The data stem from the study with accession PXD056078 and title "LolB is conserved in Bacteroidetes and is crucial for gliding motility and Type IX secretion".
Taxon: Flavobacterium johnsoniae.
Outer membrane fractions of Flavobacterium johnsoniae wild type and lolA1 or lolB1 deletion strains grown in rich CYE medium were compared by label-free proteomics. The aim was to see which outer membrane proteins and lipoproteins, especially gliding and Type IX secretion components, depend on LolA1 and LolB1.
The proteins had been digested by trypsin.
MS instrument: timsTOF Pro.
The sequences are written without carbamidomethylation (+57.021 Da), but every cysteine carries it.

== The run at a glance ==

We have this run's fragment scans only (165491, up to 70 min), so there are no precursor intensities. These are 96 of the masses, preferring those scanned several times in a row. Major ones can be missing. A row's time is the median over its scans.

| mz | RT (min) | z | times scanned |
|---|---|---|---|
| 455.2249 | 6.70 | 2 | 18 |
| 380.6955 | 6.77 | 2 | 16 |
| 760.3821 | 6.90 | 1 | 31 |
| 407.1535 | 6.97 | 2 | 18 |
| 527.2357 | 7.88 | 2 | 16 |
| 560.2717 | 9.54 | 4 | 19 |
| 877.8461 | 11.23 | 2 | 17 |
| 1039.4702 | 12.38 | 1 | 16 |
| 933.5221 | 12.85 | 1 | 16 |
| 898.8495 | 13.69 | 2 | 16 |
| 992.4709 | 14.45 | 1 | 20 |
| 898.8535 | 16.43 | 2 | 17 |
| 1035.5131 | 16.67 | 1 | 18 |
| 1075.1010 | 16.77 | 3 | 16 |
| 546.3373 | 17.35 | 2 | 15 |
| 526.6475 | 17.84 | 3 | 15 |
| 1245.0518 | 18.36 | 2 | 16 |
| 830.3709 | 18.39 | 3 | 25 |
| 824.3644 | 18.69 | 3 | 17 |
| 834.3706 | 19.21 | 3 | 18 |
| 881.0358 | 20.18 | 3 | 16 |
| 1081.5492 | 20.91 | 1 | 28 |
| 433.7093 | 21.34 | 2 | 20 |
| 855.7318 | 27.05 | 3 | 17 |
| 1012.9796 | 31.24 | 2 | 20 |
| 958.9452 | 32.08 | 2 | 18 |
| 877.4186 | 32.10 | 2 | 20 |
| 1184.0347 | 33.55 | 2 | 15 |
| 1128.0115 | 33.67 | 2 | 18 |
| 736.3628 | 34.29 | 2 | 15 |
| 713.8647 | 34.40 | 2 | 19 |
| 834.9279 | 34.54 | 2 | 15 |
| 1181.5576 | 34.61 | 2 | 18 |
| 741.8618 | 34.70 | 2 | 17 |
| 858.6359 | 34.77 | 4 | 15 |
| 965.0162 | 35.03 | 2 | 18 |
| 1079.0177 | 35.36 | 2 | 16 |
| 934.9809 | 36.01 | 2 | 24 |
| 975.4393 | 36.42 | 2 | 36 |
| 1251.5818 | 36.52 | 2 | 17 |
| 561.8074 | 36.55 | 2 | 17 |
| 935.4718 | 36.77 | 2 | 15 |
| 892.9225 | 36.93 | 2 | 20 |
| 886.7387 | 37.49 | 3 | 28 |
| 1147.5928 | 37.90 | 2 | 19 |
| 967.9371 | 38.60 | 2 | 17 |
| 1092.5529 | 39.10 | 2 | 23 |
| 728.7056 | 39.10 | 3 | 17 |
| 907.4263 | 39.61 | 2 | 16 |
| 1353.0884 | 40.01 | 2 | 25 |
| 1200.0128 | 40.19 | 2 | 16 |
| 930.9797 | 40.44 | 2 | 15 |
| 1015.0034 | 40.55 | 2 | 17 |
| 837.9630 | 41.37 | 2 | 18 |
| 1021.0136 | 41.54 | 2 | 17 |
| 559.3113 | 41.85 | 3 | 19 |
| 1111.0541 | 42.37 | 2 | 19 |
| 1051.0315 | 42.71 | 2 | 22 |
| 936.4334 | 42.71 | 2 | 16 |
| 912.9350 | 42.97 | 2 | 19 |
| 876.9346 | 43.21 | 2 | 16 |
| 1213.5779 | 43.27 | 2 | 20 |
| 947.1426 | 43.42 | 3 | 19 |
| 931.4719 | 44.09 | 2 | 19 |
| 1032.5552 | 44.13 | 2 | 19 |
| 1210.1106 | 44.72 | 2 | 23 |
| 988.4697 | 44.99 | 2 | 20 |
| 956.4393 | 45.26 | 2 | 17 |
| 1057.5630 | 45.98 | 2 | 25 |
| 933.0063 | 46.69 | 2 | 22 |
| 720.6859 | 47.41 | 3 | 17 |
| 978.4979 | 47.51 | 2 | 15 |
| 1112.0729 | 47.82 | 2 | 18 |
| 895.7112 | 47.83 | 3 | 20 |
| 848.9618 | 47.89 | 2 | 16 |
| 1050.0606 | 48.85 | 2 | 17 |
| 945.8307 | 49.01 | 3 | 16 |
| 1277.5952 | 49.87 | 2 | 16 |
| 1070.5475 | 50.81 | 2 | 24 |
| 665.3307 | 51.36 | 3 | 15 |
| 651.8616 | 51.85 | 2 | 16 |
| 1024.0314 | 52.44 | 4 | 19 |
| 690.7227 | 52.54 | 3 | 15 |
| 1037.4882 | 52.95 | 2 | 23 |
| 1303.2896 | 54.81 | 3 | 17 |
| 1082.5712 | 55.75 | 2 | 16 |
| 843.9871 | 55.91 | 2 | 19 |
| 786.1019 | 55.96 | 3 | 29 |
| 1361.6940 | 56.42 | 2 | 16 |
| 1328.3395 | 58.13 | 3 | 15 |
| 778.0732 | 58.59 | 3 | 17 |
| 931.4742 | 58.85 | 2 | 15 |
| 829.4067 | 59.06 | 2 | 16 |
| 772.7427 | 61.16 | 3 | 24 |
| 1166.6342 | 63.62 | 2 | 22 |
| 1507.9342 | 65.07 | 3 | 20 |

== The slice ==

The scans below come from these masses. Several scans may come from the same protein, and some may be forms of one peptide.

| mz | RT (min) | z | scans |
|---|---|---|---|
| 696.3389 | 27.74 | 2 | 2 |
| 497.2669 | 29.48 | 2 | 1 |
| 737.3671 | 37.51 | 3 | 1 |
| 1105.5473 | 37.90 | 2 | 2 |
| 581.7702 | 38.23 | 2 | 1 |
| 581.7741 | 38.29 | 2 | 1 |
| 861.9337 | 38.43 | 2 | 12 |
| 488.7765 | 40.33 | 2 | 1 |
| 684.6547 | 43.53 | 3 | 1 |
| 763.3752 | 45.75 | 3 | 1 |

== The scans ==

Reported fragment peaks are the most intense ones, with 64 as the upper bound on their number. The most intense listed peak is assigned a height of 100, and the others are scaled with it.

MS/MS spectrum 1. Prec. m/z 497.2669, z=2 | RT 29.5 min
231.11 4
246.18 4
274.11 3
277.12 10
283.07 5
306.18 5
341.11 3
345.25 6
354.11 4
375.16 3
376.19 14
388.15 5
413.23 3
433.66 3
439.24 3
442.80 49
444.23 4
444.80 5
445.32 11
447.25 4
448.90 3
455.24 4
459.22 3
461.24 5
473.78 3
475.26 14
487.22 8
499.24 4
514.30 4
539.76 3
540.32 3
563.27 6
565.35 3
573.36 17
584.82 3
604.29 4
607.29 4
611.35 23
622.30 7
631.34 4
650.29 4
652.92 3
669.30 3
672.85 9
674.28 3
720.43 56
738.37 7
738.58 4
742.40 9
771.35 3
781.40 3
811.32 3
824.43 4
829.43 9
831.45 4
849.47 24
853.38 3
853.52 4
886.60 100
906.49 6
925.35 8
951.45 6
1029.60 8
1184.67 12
Top hit: SGEFEVVVK 0.99
Protein: DUF1349 domain-containing protein (Fjoh_4481, A5FBD2)
Annotation:
231.11 4 none
246.18 4 y2
274.11 3 b3
277.12 10 none
283.07 5 none
306.18 5 none
341.11 3 none
345.25 6 y3
354.11 4 none
375.16 3 none
376.19 14 internal-FEV
388.15 5 none
413.23 3 none
433.66 3 none
439.24 3 none
442.80 49 none
444.23 4 none
444.80 5 none
445.32 11 none
447.25 4 none
448.90 3 none
455.24 4 none
459.22 3 none
461.24 5 none
473.78 3 none
475.26 14 internal-FEVV
487.22 8 none
499.24 4 none
514.30 4 none
539.76 3 none
540.32 3 none
563.27 6 none
565.35 3 none
573.36 17 y5
584.82 3 none
604.29 4 none
607.29 4 none
611.35 23 none
622.30 7 none
631.34 4 none
650.29 4 none
652.92 3 none
669.30 3 none
672.85 9 none
674.28 3 none
720.43 56 y6
738.37 7 none
738.58 4 none
742.40 9 none
771.35 3 none
781.40 3 none
811.32 3 none
824.43 4 none
829.43 9 none
831.45 4 y7-H2O
849.47 24 y7
853.38 3 none
853.52 4 none
886.60 100 none
906.49 6 y8
925.35 8 none
951.45 6 none
1029.60 8 none
1184.67 12 none

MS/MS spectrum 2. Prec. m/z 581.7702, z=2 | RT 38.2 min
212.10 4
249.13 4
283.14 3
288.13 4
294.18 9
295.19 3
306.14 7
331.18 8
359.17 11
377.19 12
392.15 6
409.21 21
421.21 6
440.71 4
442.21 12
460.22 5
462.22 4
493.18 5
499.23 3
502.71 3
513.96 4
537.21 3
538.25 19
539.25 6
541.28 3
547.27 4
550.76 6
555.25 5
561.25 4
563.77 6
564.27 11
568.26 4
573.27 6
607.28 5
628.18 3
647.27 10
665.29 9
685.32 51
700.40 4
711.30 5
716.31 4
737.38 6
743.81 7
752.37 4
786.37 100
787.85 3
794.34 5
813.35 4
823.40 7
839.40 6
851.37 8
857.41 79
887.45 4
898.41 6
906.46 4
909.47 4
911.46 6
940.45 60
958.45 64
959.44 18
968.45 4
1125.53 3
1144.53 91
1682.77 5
Top hit: GFTATFEDFK 0.99
Protein: DUF1349 domain-containing protein (Fjoh_4481, A5FBD2)
Annotation:
212.10 4 none
249.13 4 none
283.14 3 none
288.13 4 b3-H2O
294.18 9 y2
295.19 3 none
306.14 7 b3
331.18 8 none
359.17 11 b4-H2O
377.19 12 b4
392.15 6 internal-FED
409.21 21 y3
421.21 6 none
440.71 4 none
442.21 12 none
460.22 5 b5-H2O
462.22 4 none
493.18 5 none
499.23 3 none
502.71 3 none
513.96 4 none
537.21 3 none
538.25 19 y4
539.25 6 none
541.28 3 none
547.27 4 none
550.76 6 none
555.25 5 none
561.25 4 none
563.77 6 none
564.27 11 none
568.26 4 none
573.27 6 prec-NH3^2+
607.28 5 b6-H2O
628.18 3 none
647.27 10 none
665.29 9 none
685.32 51 y5
700.40 4 none
711.30 5 none
716.31 4 none
737.38 6 none
743.81 7 none
752.37 4 none
786.37 100 y6
787.85 3 none
794.34 5 none
813.35 4 none
823.40 7 none
839.40 6 y7-H2O
851.37 8 b8-H2O
857.41 79 y7
887.45 4 none
898.41 6 none
906.46 4 none
909.47 4 none
911.46 6 none
940.45 60 y8-H2O
958.45 64 y8
959.44 18 none
968.45 4 none
1125.53 3 none
1144.53 91 none
1682.77 5 none

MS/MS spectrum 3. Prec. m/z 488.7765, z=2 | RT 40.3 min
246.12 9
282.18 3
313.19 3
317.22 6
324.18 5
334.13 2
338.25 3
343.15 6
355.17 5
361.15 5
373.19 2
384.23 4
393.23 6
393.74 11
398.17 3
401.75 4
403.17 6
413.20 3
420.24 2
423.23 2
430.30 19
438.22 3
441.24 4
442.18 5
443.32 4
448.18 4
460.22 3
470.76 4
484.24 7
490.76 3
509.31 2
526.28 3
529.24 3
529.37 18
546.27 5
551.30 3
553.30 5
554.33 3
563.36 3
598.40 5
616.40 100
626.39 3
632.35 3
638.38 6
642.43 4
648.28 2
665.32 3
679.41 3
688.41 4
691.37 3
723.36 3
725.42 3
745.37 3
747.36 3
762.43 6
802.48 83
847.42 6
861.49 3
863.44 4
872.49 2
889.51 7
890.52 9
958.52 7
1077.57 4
Top hit: SSWSVLGLK 0.99
Protein: DUF1349 domain-containing protein (Fjoh_4481, A5FBD2)
Annotation:
246.12 9 none
282.18 3 none
313.19 3 none
317.22 6 y3
324.18 5 none
334.13 2 none
338.25 3 none
343.15 6 none
355.17 5 none
361.15 5 b3
373.19 2 internal-WSV
384.23 4 none
393.23 6 y7-NH3^2+
393.74 11 none
398.17 3 none
401.75 4 y7^2+
403.17 6 none
413.20 3 none
420.24 2 none
423.23 2 none
430.30 19 y4
438.22 3 none
441.24 4 none
442.18 5 none
443.32 4 none
448.18 4 b4
460.22 3 internal-SWSV
470.76 4 none
484.24 7 none
490.76 3 none
509.31 2 none
526.28 3 none
529.24 3 b5-H2O
529.37 18 y5
546.27 5 none
551.30 3 none
553.30 5 none
554.33 3 none
563.36 3 none
598.40 5 y6-H2O
616.40 100 y6
626.39 3 none
632.35 3 none
638.38 6 none
642.43 4 none
648.28 2 none
665.32 3 none
679.41 3 none
688.41 4 none
691.37 3 none
723.36 3 none
725.42 3 none
745.37 3 none
747.36 3 none
762.43 6 none
802.48 83 y7
847.42 6 none
861.49 3 none
863.44 4 none
872.49 2 y8-NH3
889.51 7 y8
890.52 9 none
958.52 7 none
1077.57 4 none

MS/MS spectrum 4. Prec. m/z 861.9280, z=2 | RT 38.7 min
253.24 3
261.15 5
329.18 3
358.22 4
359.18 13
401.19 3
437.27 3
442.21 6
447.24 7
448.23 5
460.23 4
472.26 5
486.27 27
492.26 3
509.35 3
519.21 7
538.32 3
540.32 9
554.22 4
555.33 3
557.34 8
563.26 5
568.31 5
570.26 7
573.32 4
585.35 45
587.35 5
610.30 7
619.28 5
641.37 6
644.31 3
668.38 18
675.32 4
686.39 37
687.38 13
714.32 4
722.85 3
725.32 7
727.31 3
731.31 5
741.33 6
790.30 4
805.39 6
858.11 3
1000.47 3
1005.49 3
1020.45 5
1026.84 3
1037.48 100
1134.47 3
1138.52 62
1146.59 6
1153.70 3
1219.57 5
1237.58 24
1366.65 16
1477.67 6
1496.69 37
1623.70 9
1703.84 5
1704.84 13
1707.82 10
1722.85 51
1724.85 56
Top hit: LIMQVTPQSDYWNK 0.99
Protein: DUF1349 domain-containing protein (Fjoh_4481, A5FBD2)
Annotation:
253.24 3 none
261.15 5 y2
329.18 3 internal-QVT
358.22 4 b3
359.18 13 none
401.19 3 none
437.27 3 none
442.21 6 none
447.24 7 y3
448.23 5 none
460.23 4 internal-MQVT
472.26 5 internal-IMQV
486.27 27 b4
492.26 3 none
509.35 3 none
519.21 7 none
538.32 3 none
540.32 9 none
554.22 4 none
555.33 3 none
557.34 8 a5
563.26 5 none
568.31 5 b5-NH3
570.26 7 none
573.32 4 none
585.35 45 b5
587.35 5 none
610.30 7 y4
619.28 5 none
641.37 6 none
644.31 3 none
668.38 18 b6-H2O
675.32 4 none
686.39 37 b6
687.38 13 none
714.32 4 none
722.85 3 none
725.32 7 y5
727.31 3 none
731.31 5 none
741.33 6 none
790.30 4 none
805.39 6 y13^2+
858.11 3 none
1000.47 3 none
1005.49 3 none
1020.45 5 y8-NH3
1026.84 3 none
1037.48 100 y8
1134.47 3 none
1138.52 62 y9
1146.59 6 none
1153.70 3 none
1219.57 5 y10-H2O
1237.58 24 y10
1366.65 16 none
1477.67 6 none
1496.69 37 y12
1623.70 9 none
1703.84 5 none
1704.84 13 none
1707.82 10 none
1722.85 51 prec
1724.85 56 none

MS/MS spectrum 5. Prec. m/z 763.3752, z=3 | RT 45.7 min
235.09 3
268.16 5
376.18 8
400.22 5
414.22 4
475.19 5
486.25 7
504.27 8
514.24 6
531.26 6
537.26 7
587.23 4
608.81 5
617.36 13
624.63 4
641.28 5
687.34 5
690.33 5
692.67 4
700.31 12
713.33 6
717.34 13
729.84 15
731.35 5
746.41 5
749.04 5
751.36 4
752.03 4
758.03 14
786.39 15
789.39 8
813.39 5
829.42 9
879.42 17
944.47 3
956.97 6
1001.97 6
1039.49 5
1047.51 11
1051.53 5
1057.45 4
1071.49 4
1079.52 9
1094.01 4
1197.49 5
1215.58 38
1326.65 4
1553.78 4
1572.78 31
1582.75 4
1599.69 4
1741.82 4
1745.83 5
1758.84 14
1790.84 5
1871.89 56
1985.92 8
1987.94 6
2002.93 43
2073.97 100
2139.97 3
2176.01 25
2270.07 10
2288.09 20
Top hit: LTAMNWLNEPADWEIKDNK 0.99
Protein: DUF1349 domain-containing protein (Fjoh_4481, A5FBD2)
Annotation:
235.09 3 none
268.16 5 none
376.18 8 y3
400.22 5 none
414.22 4 none
475.19 5 none
486.25 7 none
504.27 8 y4
514.24 6 b5-NH3
531.26 6 b5
537.26 7 none
587.23 4 none
608.81 5 none
617.36 13 y5
624.63 4 none
641.28 5 none
687.34 5 none
690.33 5 none
692.67 4 none
700.31 12 b6-NH3
713.33 6 none
717.34 13 b6
729.84 15 y12^2+
731.35 5 none
746.41 5 y6
749.04 5 none
751.36 4 none
752.03 4 none
758.03 14 none
786.39 15 y13^2+
789.39 8 none
813.39 5 b7-NH3
829.42 9 none
879.42 17 y14^2+
944.47 3 b8
956.97 6 b16^2+
1001.97 6 y16^2+
1039.49 5 none
1047.51 11 y8
1051.53 5 none
1057.45 4 none
1071.49 4 b18^2+
1079.52 9 y18-NH3^2+
1094.01 4 none
1197.49 5 none
1215.58 38 y10
1326.65 4 y11-H2O
1553.78 4 y13-H2O
1572.78 31 none
1582.75 4 none
1599.69 4 none
1741.82 4 none
1745.83 5 none
1758.84 14 none
1790.84 5 none
1871.89 56 y15
1985.92 8 y16-NH3
1987.94 6 none
2002.93 43 y16
2073.97 100 y17
2139.97 3 none
2176.01 25 none
2270.07 10 none
2288.09 20 prec

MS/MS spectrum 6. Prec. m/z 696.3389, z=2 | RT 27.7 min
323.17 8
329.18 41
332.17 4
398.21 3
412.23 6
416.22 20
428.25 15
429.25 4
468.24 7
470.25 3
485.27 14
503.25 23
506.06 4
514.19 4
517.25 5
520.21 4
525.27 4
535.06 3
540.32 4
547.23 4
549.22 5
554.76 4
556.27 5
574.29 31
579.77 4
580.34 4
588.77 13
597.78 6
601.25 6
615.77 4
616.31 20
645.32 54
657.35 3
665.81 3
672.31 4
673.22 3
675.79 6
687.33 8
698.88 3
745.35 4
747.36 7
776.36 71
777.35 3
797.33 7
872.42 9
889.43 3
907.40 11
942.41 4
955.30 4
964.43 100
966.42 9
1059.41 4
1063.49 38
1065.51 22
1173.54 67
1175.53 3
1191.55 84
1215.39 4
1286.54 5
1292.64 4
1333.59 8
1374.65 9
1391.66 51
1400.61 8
Top hit: TVQVGMMAASPDGK 0.99
Protein: DUF1349 domain-containing protein (Fjoh_4481, A5FBD2)
Annotation:
323.17 8 none
329.18 41 b3
332.17 4 none
398.21 3 none
412.23 6 none
416.22 20 y4
428.25 15 b4
429.25 4 none
468.24 7 b5-NH3
470.25 3 none
485.27 14 b5
503.25 23 y5
506.06 4 none
514.19 4 none
517.25 5 none
520.21 4 none
525.27 4 none
535.06 3 none
540.32 4 none
547.23 4 none
549.22 5 none
554.76 4 none
556.27 5 y6-H2O
574.29 31 y6
579.77 4 none
580.34 4 none
588.77 13 none
597.78 6 none
601.25 6 none
615.77 4 none
616.31 20 b6
645.32 54 y7
657.35 3 none
665.81 3 none
672.31 4 none
673.22 3 none
675.79 6 none
687.33 8 prec-H2O^2+
698.88 3 none
745.35 4 none
747.36 7 b7
776.36 71 y8
777.35 3 none
797.33 7 none
872.42 9 none
889.43 3 b9
907.40 11 y9
942.41 4 none
955.30 4 none
964.43 100 y10
966.42 9 none
1059.41 4 none
1063.49 38 y11
1065.51 22 none
1173.54 67 y12-H2O
1175.53 3 none
1191.55 84 y12
1215.39 4 none
1286.54 5 none
1292.64 4 none
1333.59 8 none
1374.65 9 none
1391.66 51 prec
1400.61 8 none

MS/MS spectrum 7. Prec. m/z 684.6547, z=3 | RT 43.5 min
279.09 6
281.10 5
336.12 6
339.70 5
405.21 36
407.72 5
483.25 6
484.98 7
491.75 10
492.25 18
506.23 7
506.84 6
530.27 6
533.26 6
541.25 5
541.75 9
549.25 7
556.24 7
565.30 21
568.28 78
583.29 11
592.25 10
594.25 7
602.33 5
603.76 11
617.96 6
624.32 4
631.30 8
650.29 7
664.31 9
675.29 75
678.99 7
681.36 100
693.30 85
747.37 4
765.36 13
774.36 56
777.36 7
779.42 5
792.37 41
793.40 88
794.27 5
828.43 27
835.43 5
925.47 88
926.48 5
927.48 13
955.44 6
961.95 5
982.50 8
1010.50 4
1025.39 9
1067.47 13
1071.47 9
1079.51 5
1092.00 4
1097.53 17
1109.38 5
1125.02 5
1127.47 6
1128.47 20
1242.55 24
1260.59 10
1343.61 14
Top hit: SHYGFTVYDGPFLYTER 0.99
Protein: DUF1349 domain-containing protein (Fjoh_4481, A5FBD2)
Annotation:
279.09 6 none
281.10 5 none
336.12 6 none
339.70 5 none
405.21 36 y3
407.72 5 none
483.25 6 none
484.98 7 none
491.75 10 y8^2+
492.25 18 none
506.23 7 none
506.84 6 none
530.27 6 none
533.26 6 none
541.25 5 none
541.75 9 none
549.25 7 none
556.24 7 none
565.30 21 none
568.28 78 y4
583.29 11 none
592.25 10 b5
594.25 7 none
602.33 5 none
603.76 11 b11-H2O^2+
617.96 6 none
624.32 4 none
631.30 8 none
650.29 7 none
664.31 9 none
675.29 75 b6-H2O
678.99 7 none
681.36 100 y5
693.30 85 b6
747.37 4 none
765.36 13 none
774.36 56 b7-H2O
777.36 7 none
779.42 5 none
792.37 41 b7
793.40 88 none
794.27 5 none
828.43 27 y6
835.43 5 none
925.47 88 y7
926.48 5 none
927.48 13 none
955.44 6 b8
961.95 5 none
982.50 8 y8
1010.50 4 none
1025.39 9 none
1067.47 13 none
1071.47 9 none
1079.51 5 y9-H2O
1092.00 4 none
1097.53 17 y9
1109.38 5 none
1125.02 5 none
1127.47 6 b10
1128.47 20 none
1242.55 24 none
1260.59 10 y10
1343.61 14 none

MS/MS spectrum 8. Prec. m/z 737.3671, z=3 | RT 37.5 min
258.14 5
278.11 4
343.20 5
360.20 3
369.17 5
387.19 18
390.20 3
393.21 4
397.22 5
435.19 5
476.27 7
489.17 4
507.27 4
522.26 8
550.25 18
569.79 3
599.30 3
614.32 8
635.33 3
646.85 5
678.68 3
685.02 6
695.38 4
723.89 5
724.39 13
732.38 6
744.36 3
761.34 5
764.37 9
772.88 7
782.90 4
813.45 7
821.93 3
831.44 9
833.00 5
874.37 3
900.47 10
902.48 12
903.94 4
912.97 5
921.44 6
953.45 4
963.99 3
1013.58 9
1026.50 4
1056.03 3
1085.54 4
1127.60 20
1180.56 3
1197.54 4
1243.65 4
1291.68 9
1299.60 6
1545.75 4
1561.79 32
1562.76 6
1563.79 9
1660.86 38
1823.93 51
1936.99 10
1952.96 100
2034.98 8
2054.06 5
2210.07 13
Top hit: TGVEYVDGVYNISTVHTIDK 0.99
Protein: DUF1349 domain-containing protein (Fjoh_4481, A5FBD2)
Annotation:
258.14 5 b3
278.11 4 none
343.20 5 none
360.20 3 none
369.17 5 none
387.19 18 b4
390.20 3 none
393.21 4 none
397.22 5 none
435.19 5 none
476.27 7 y4
489.17 4 none
507.27 4 none
522.26 8 a5
550.25 18 b5
569.79 3 none
599.30 3 none
614.32 8 none
635.33 3 none
646.85 5 none
678.68 3 none
685.02 6 none
695.38 4 y12^2+
723.89 5 y13^2+
724.39 13 none
732.38 6 none
744.36 3 none
761.34 5 none
764.37 9 none
772.88 7 y14-NH3^2+
782.90 4 none
813.45 7 y7
821.93 3 y15-H2O^2+
831.44 9 none
833.00 5 none
874.37 3 none
900.47 10 y8
902.48 12 none
903.94 4 y16-NH3^2+
912.97 5 none
921.44 6 none
953.45 4 none
963.99 3 none
1013.58 9 y9
1026.50 4 y18^2+
1056.03 3 none
1085.54 4 none
1127.60 20 y10
1180.56 3 none
1197.54 4 b11
1243.65 4 none
1291.68 9 none
1299.60 6 none
1545.75 4 none
1561.79 32 y14
1562.76 6 none
1563.79 9 none
1660.86 38 y15
1823.93 51 y16
1936.99 10 none
1952.96 100 y17
2034.98 8 y18-NH3
2054.06 5 none
2210.07 13 none

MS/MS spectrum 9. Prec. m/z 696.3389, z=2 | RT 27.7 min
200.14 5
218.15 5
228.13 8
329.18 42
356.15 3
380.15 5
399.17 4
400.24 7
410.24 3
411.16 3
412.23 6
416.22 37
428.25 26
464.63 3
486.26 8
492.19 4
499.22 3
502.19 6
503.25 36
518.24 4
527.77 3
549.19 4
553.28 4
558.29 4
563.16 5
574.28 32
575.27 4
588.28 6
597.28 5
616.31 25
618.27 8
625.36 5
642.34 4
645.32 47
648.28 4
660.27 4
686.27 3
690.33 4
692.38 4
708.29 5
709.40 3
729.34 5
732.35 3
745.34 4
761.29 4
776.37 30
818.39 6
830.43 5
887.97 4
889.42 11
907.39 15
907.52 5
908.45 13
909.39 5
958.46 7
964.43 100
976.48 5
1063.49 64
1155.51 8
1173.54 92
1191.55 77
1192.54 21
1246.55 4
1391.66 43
Same precursor as scan 6 and at about the same time. Recurring here: that scan's y5, y6, y7, y8, y9, y10, y11 and y12.
Top hit: TVQVGMMAASPDGK 0.99
Protein: DUF1349 domain-containing protein (Fjoh_4481, A5FBD2)
Annotation:
200.14 5 none
218.15 5 none
228.13 8 internal-VQ
329.18 42 b3
356.15 3 none
380.15 5 none
399.17 4 none
400.24 7 none
410.24 3 b4-H2O
411.16 3 none
412.23 6 none
416.22 37 y4
428.25 26 b4
464.63 3 none
486.26 8 none
492.19 4 none
499.22 3 none
502.19 6 none
503.25 36 y5
518.24 4 none
527.77 3 none
549.19 4 none
553.28 4 none
558.29 4 none
563.16 5 none
574.28 32 y6
575.27 4 none
588.28 6 none
597.28 5 none
616.31 25 b6
618.27 8 none
625.36 5 none
642.34 4 none
645.32 47 y7
648.28 4 none
660.27 4 none
686.27 3 none
690.33 4 none
692.38 4 none
708.29 5 none
709.40 3 none
729.34 5 b7-H2O
732.35 3 none
745.34 4 none
761.29 4 none
776.37 30 y8
818.39 6 b8
830.43 5 none
887.97 4 none
889.42 11 b9
907.39 15 y9
907.52 5 none
908.45 13 none
909.39 5 none
958.46 7 b10-H2O
964.43 100 y10
976.48 5 none
1063.49 64 y11
1155.51 8 none
1173.54 92 y12-H2O
1191.55 77 y12
1192.54 21 none
1246.55 4 none
1391.66 43 prec

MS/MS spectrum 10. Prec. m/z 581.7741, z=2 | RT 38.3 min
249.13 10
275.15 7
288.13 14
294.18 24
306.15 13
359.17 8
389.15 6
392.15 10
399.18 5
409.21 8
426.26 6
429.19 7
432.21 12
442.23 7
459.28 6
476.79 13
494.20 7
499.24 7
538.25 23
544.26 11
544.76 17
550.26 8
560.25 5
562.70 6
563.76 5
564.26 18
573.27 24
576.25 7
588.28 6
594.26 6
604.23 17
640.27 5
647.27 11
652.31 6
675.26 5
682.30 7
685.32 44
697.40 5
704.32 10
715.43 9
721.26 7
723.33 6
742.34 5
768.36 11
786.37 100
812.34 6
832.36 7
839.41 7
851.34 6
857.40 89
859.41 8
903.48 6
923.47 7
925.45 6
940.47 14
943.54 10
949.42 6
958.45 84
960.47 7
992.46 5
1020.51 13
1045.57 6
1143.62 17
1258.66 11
Same precursor as scan 2 and at about the same time. Shared peaks include scan 2's b3, y2, y3, y4, y5, y6, y7 and y8.
Top hit: GFTATFEDFK 0.99
Protein: DUF1349 domain-containing protein (Fjoh_4481, A5FBD2)
Annotation:
249.13 10 none
275.15 7 none
288.13 14 b3-H2O
294.18 24 y2
306.15 13 b3
359.17 8 b4-H2O
389.15 6 none
392.15 10 none
399.18 5 none
409.21 8 y3
426.26 6 none
429.19 7 none
432.21 12 none
442.23 7 none
459.28 6 none
476.79 13 none
494.20 7 none
499.24 7 none
538.25 23 y4
544.26 11 y9-H2O^2+
544.76 17 y9-NH3^2+
550.26 8 none
560.25 5 none
562.70 6 none
563.76 5 none
564.26 18 none
573.27 24 prec-NH3^2+
576.25 7 none
588.28 6 none
594.26 6 none
604.23 17 none
640.27 5 none
647.27 11 none
652.31 6 none
675.26 5 none
682.30 7 none
685.32 44 y5
697.40 5 none
704.32 10 none
715.43 9 none
721.26 7 none
723.33 6 none
742.34 5 none
768.36 11 y6-H2O
786.37 100 y6
812.34 6 none
832.36 7 none
839.41 7 none
851.34 6 none
857.40 89 y7
859.41 8 none
903.48 6 none
923.47 7 none
925.45 6 none
940.47 14 none
943.54 10 none
949.42 6 none
958.45 84 y8
960.47 7 none
992.46 5 none
1020.51 13 none
1045.57 6 none
1143.62 17 none
1258.66 11 none

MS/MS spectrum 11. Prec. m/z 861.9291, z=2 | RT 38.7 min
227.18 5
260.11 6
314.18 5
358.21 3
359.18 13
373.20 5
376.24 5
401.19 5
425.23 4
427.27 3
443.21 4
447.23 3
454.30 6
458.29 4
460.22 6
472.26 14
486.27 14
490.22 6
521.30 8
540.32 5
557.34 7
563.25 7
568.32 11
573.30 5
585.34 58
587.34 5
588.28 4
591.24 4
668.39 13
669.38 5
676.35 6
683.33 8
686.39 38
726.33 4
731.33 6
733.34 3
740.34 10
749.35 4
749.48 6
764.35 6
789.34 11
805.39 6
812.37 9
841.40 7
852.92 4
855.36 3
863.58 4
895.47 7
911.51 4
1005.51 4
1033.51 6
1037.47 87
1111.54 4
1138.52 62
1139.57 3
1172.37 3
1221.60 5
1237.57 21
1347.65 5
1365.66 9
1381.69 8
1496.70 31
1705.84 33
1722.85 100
The same precursor as scan 4 and at about the same time. Recurring here: scan 4's b5, b6, y3, y8, y9, y10, y12 and y13^2+.
Top hit: LIMQVTPQSDYWNK 0.99
Protein: DUF1349 domain-containing protein (Fjoh_4481, A5FBD2)
Annotation:
227.18 5 b2
260.11 6 none
314.18 5 none
358.21 3 b3
359.18 13 none
373.20 5 none
376.24 5 none
401.19 5 none
425.23 4 none
427.27 3 none
443.21 4 none
447.23 3 y3
454.30 6 none
458.29 4 none
460.22 6 internal-MQVT
472.26 14 internal-IMQV
486.27 14 b4
490.22 6 none
521.30 8 none
540.32 5 none
557.34 7 none
563.25 7 none
568.32 11 b5-NH3
573.30 5 none
585.34 58 b5
587.34 5 none
588.28 4 none
591.24 4 internal-PQSDY
668.39 13 b6-H2O
669.38 5 none
676.35 6 none
683.33 8 y11^2+
686.39 38 b6
726.33 4 none
731.33 6 none
733.34 3 none
740.34 10 y12-NH3^2+
749.35 4 none
749.48 6 none
764.35 6 none
789.34 11 none
805.39 6 y13^2+
812.37 9 y6
841.40 7 none
852.92 4 prec-H2O^2+
855.36 3 none
863.58 4 none
895.47 7 none
911.51 4 b8
1005.51 4 none
1033.51 6 none
1037.47 87 y8
1111.54 4 none
1138.52 62 y9
1139.57 3 none
1172.37 3 none
1221.60 5 none
1237.57 21 y10
1347.65 5 y11-H2O
1365.66 9 y11
1381.69 8 none
1496.70 31 y12
1705.84 33 none
1722.85 100 prec

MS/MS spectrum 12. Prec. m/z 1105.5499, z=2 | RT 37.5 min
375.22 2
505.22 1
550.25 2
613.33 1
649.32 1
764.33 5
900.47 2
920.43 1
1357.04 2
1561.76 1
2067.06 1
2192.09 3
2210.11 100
Same neutral mass as scan 8, at another charge and at about the same time. Shared peaks include that scan's b5, y8 and y14.
Top hit: TGVEYVDGVYNISTVHTIDK 0.90
Protein: DUF1349 domain-containing protein (Fjoh_4481, A5FBD2)
Annotation:
375.22 2 y3
505.22 1 none
550.25 2 b5
613.33 1 y5
649.32 1 b6
764.33 5 b7
900.47 2 y8
920.43 1 b9
1357.04 2 none
1561.76 1 y14
2067.06 1 none
2192.09 3 none
2210.11 100 none

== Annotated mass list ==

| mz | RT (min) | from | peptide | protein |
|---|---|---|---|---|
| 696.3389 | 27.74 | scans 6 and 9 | TVQVGMMAASPDGK | DUF1349 domain-containing protein (A5FBD2) |
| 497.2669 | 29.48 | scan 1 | SGEFEVVVK | DUF1349 domain-containing protein (A5FBD2) |
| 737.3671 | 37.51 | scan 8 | TGVEYVDGVYNISTVHTIDK | DUF1349 domain-containing protein (A5FBD2) |
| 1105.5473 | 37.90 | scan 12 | TGVEYVDGVYNISTVHTIDK | DUF1349 domain-containing protein (A5FBD2) |
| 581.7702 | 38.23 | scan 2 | GFTATFEDFK | DUF1349 domain-containing protein (A5FBD2) |
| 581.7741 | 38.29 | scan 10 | GFTATFEDFK | DUF1349 domain-containing protein (A5FBD2) |
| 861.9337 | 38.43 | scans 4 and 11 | LIMQVTPQSDYWNK | DUF1349 domain-containing protein (A5FBD2) |
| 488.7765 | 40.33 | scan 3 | SSWSVLGLK | DUF1349 domain-containing protein (A5FBD2) |
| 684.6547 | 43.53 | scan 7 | SHYGFTVYDGPFLYTER | DUF1349 domain-containing protein (A5FBD2) |
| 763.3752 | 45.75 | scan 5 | LTAMNWLNEPADWEIKDNK | DUF1349 domain-containing protein (A5FBD2) |

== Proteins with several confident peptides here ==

- Scans 1, 2, 3, 4, 5, 6, 7, 8, 9, 10, 11 and 12: 8 peptides of DUF1349 domain-containing protein (Fjoh_4481, A5FBD2). These scans cover residues 23-81, 107-135 and 176-199 of its 216 residues.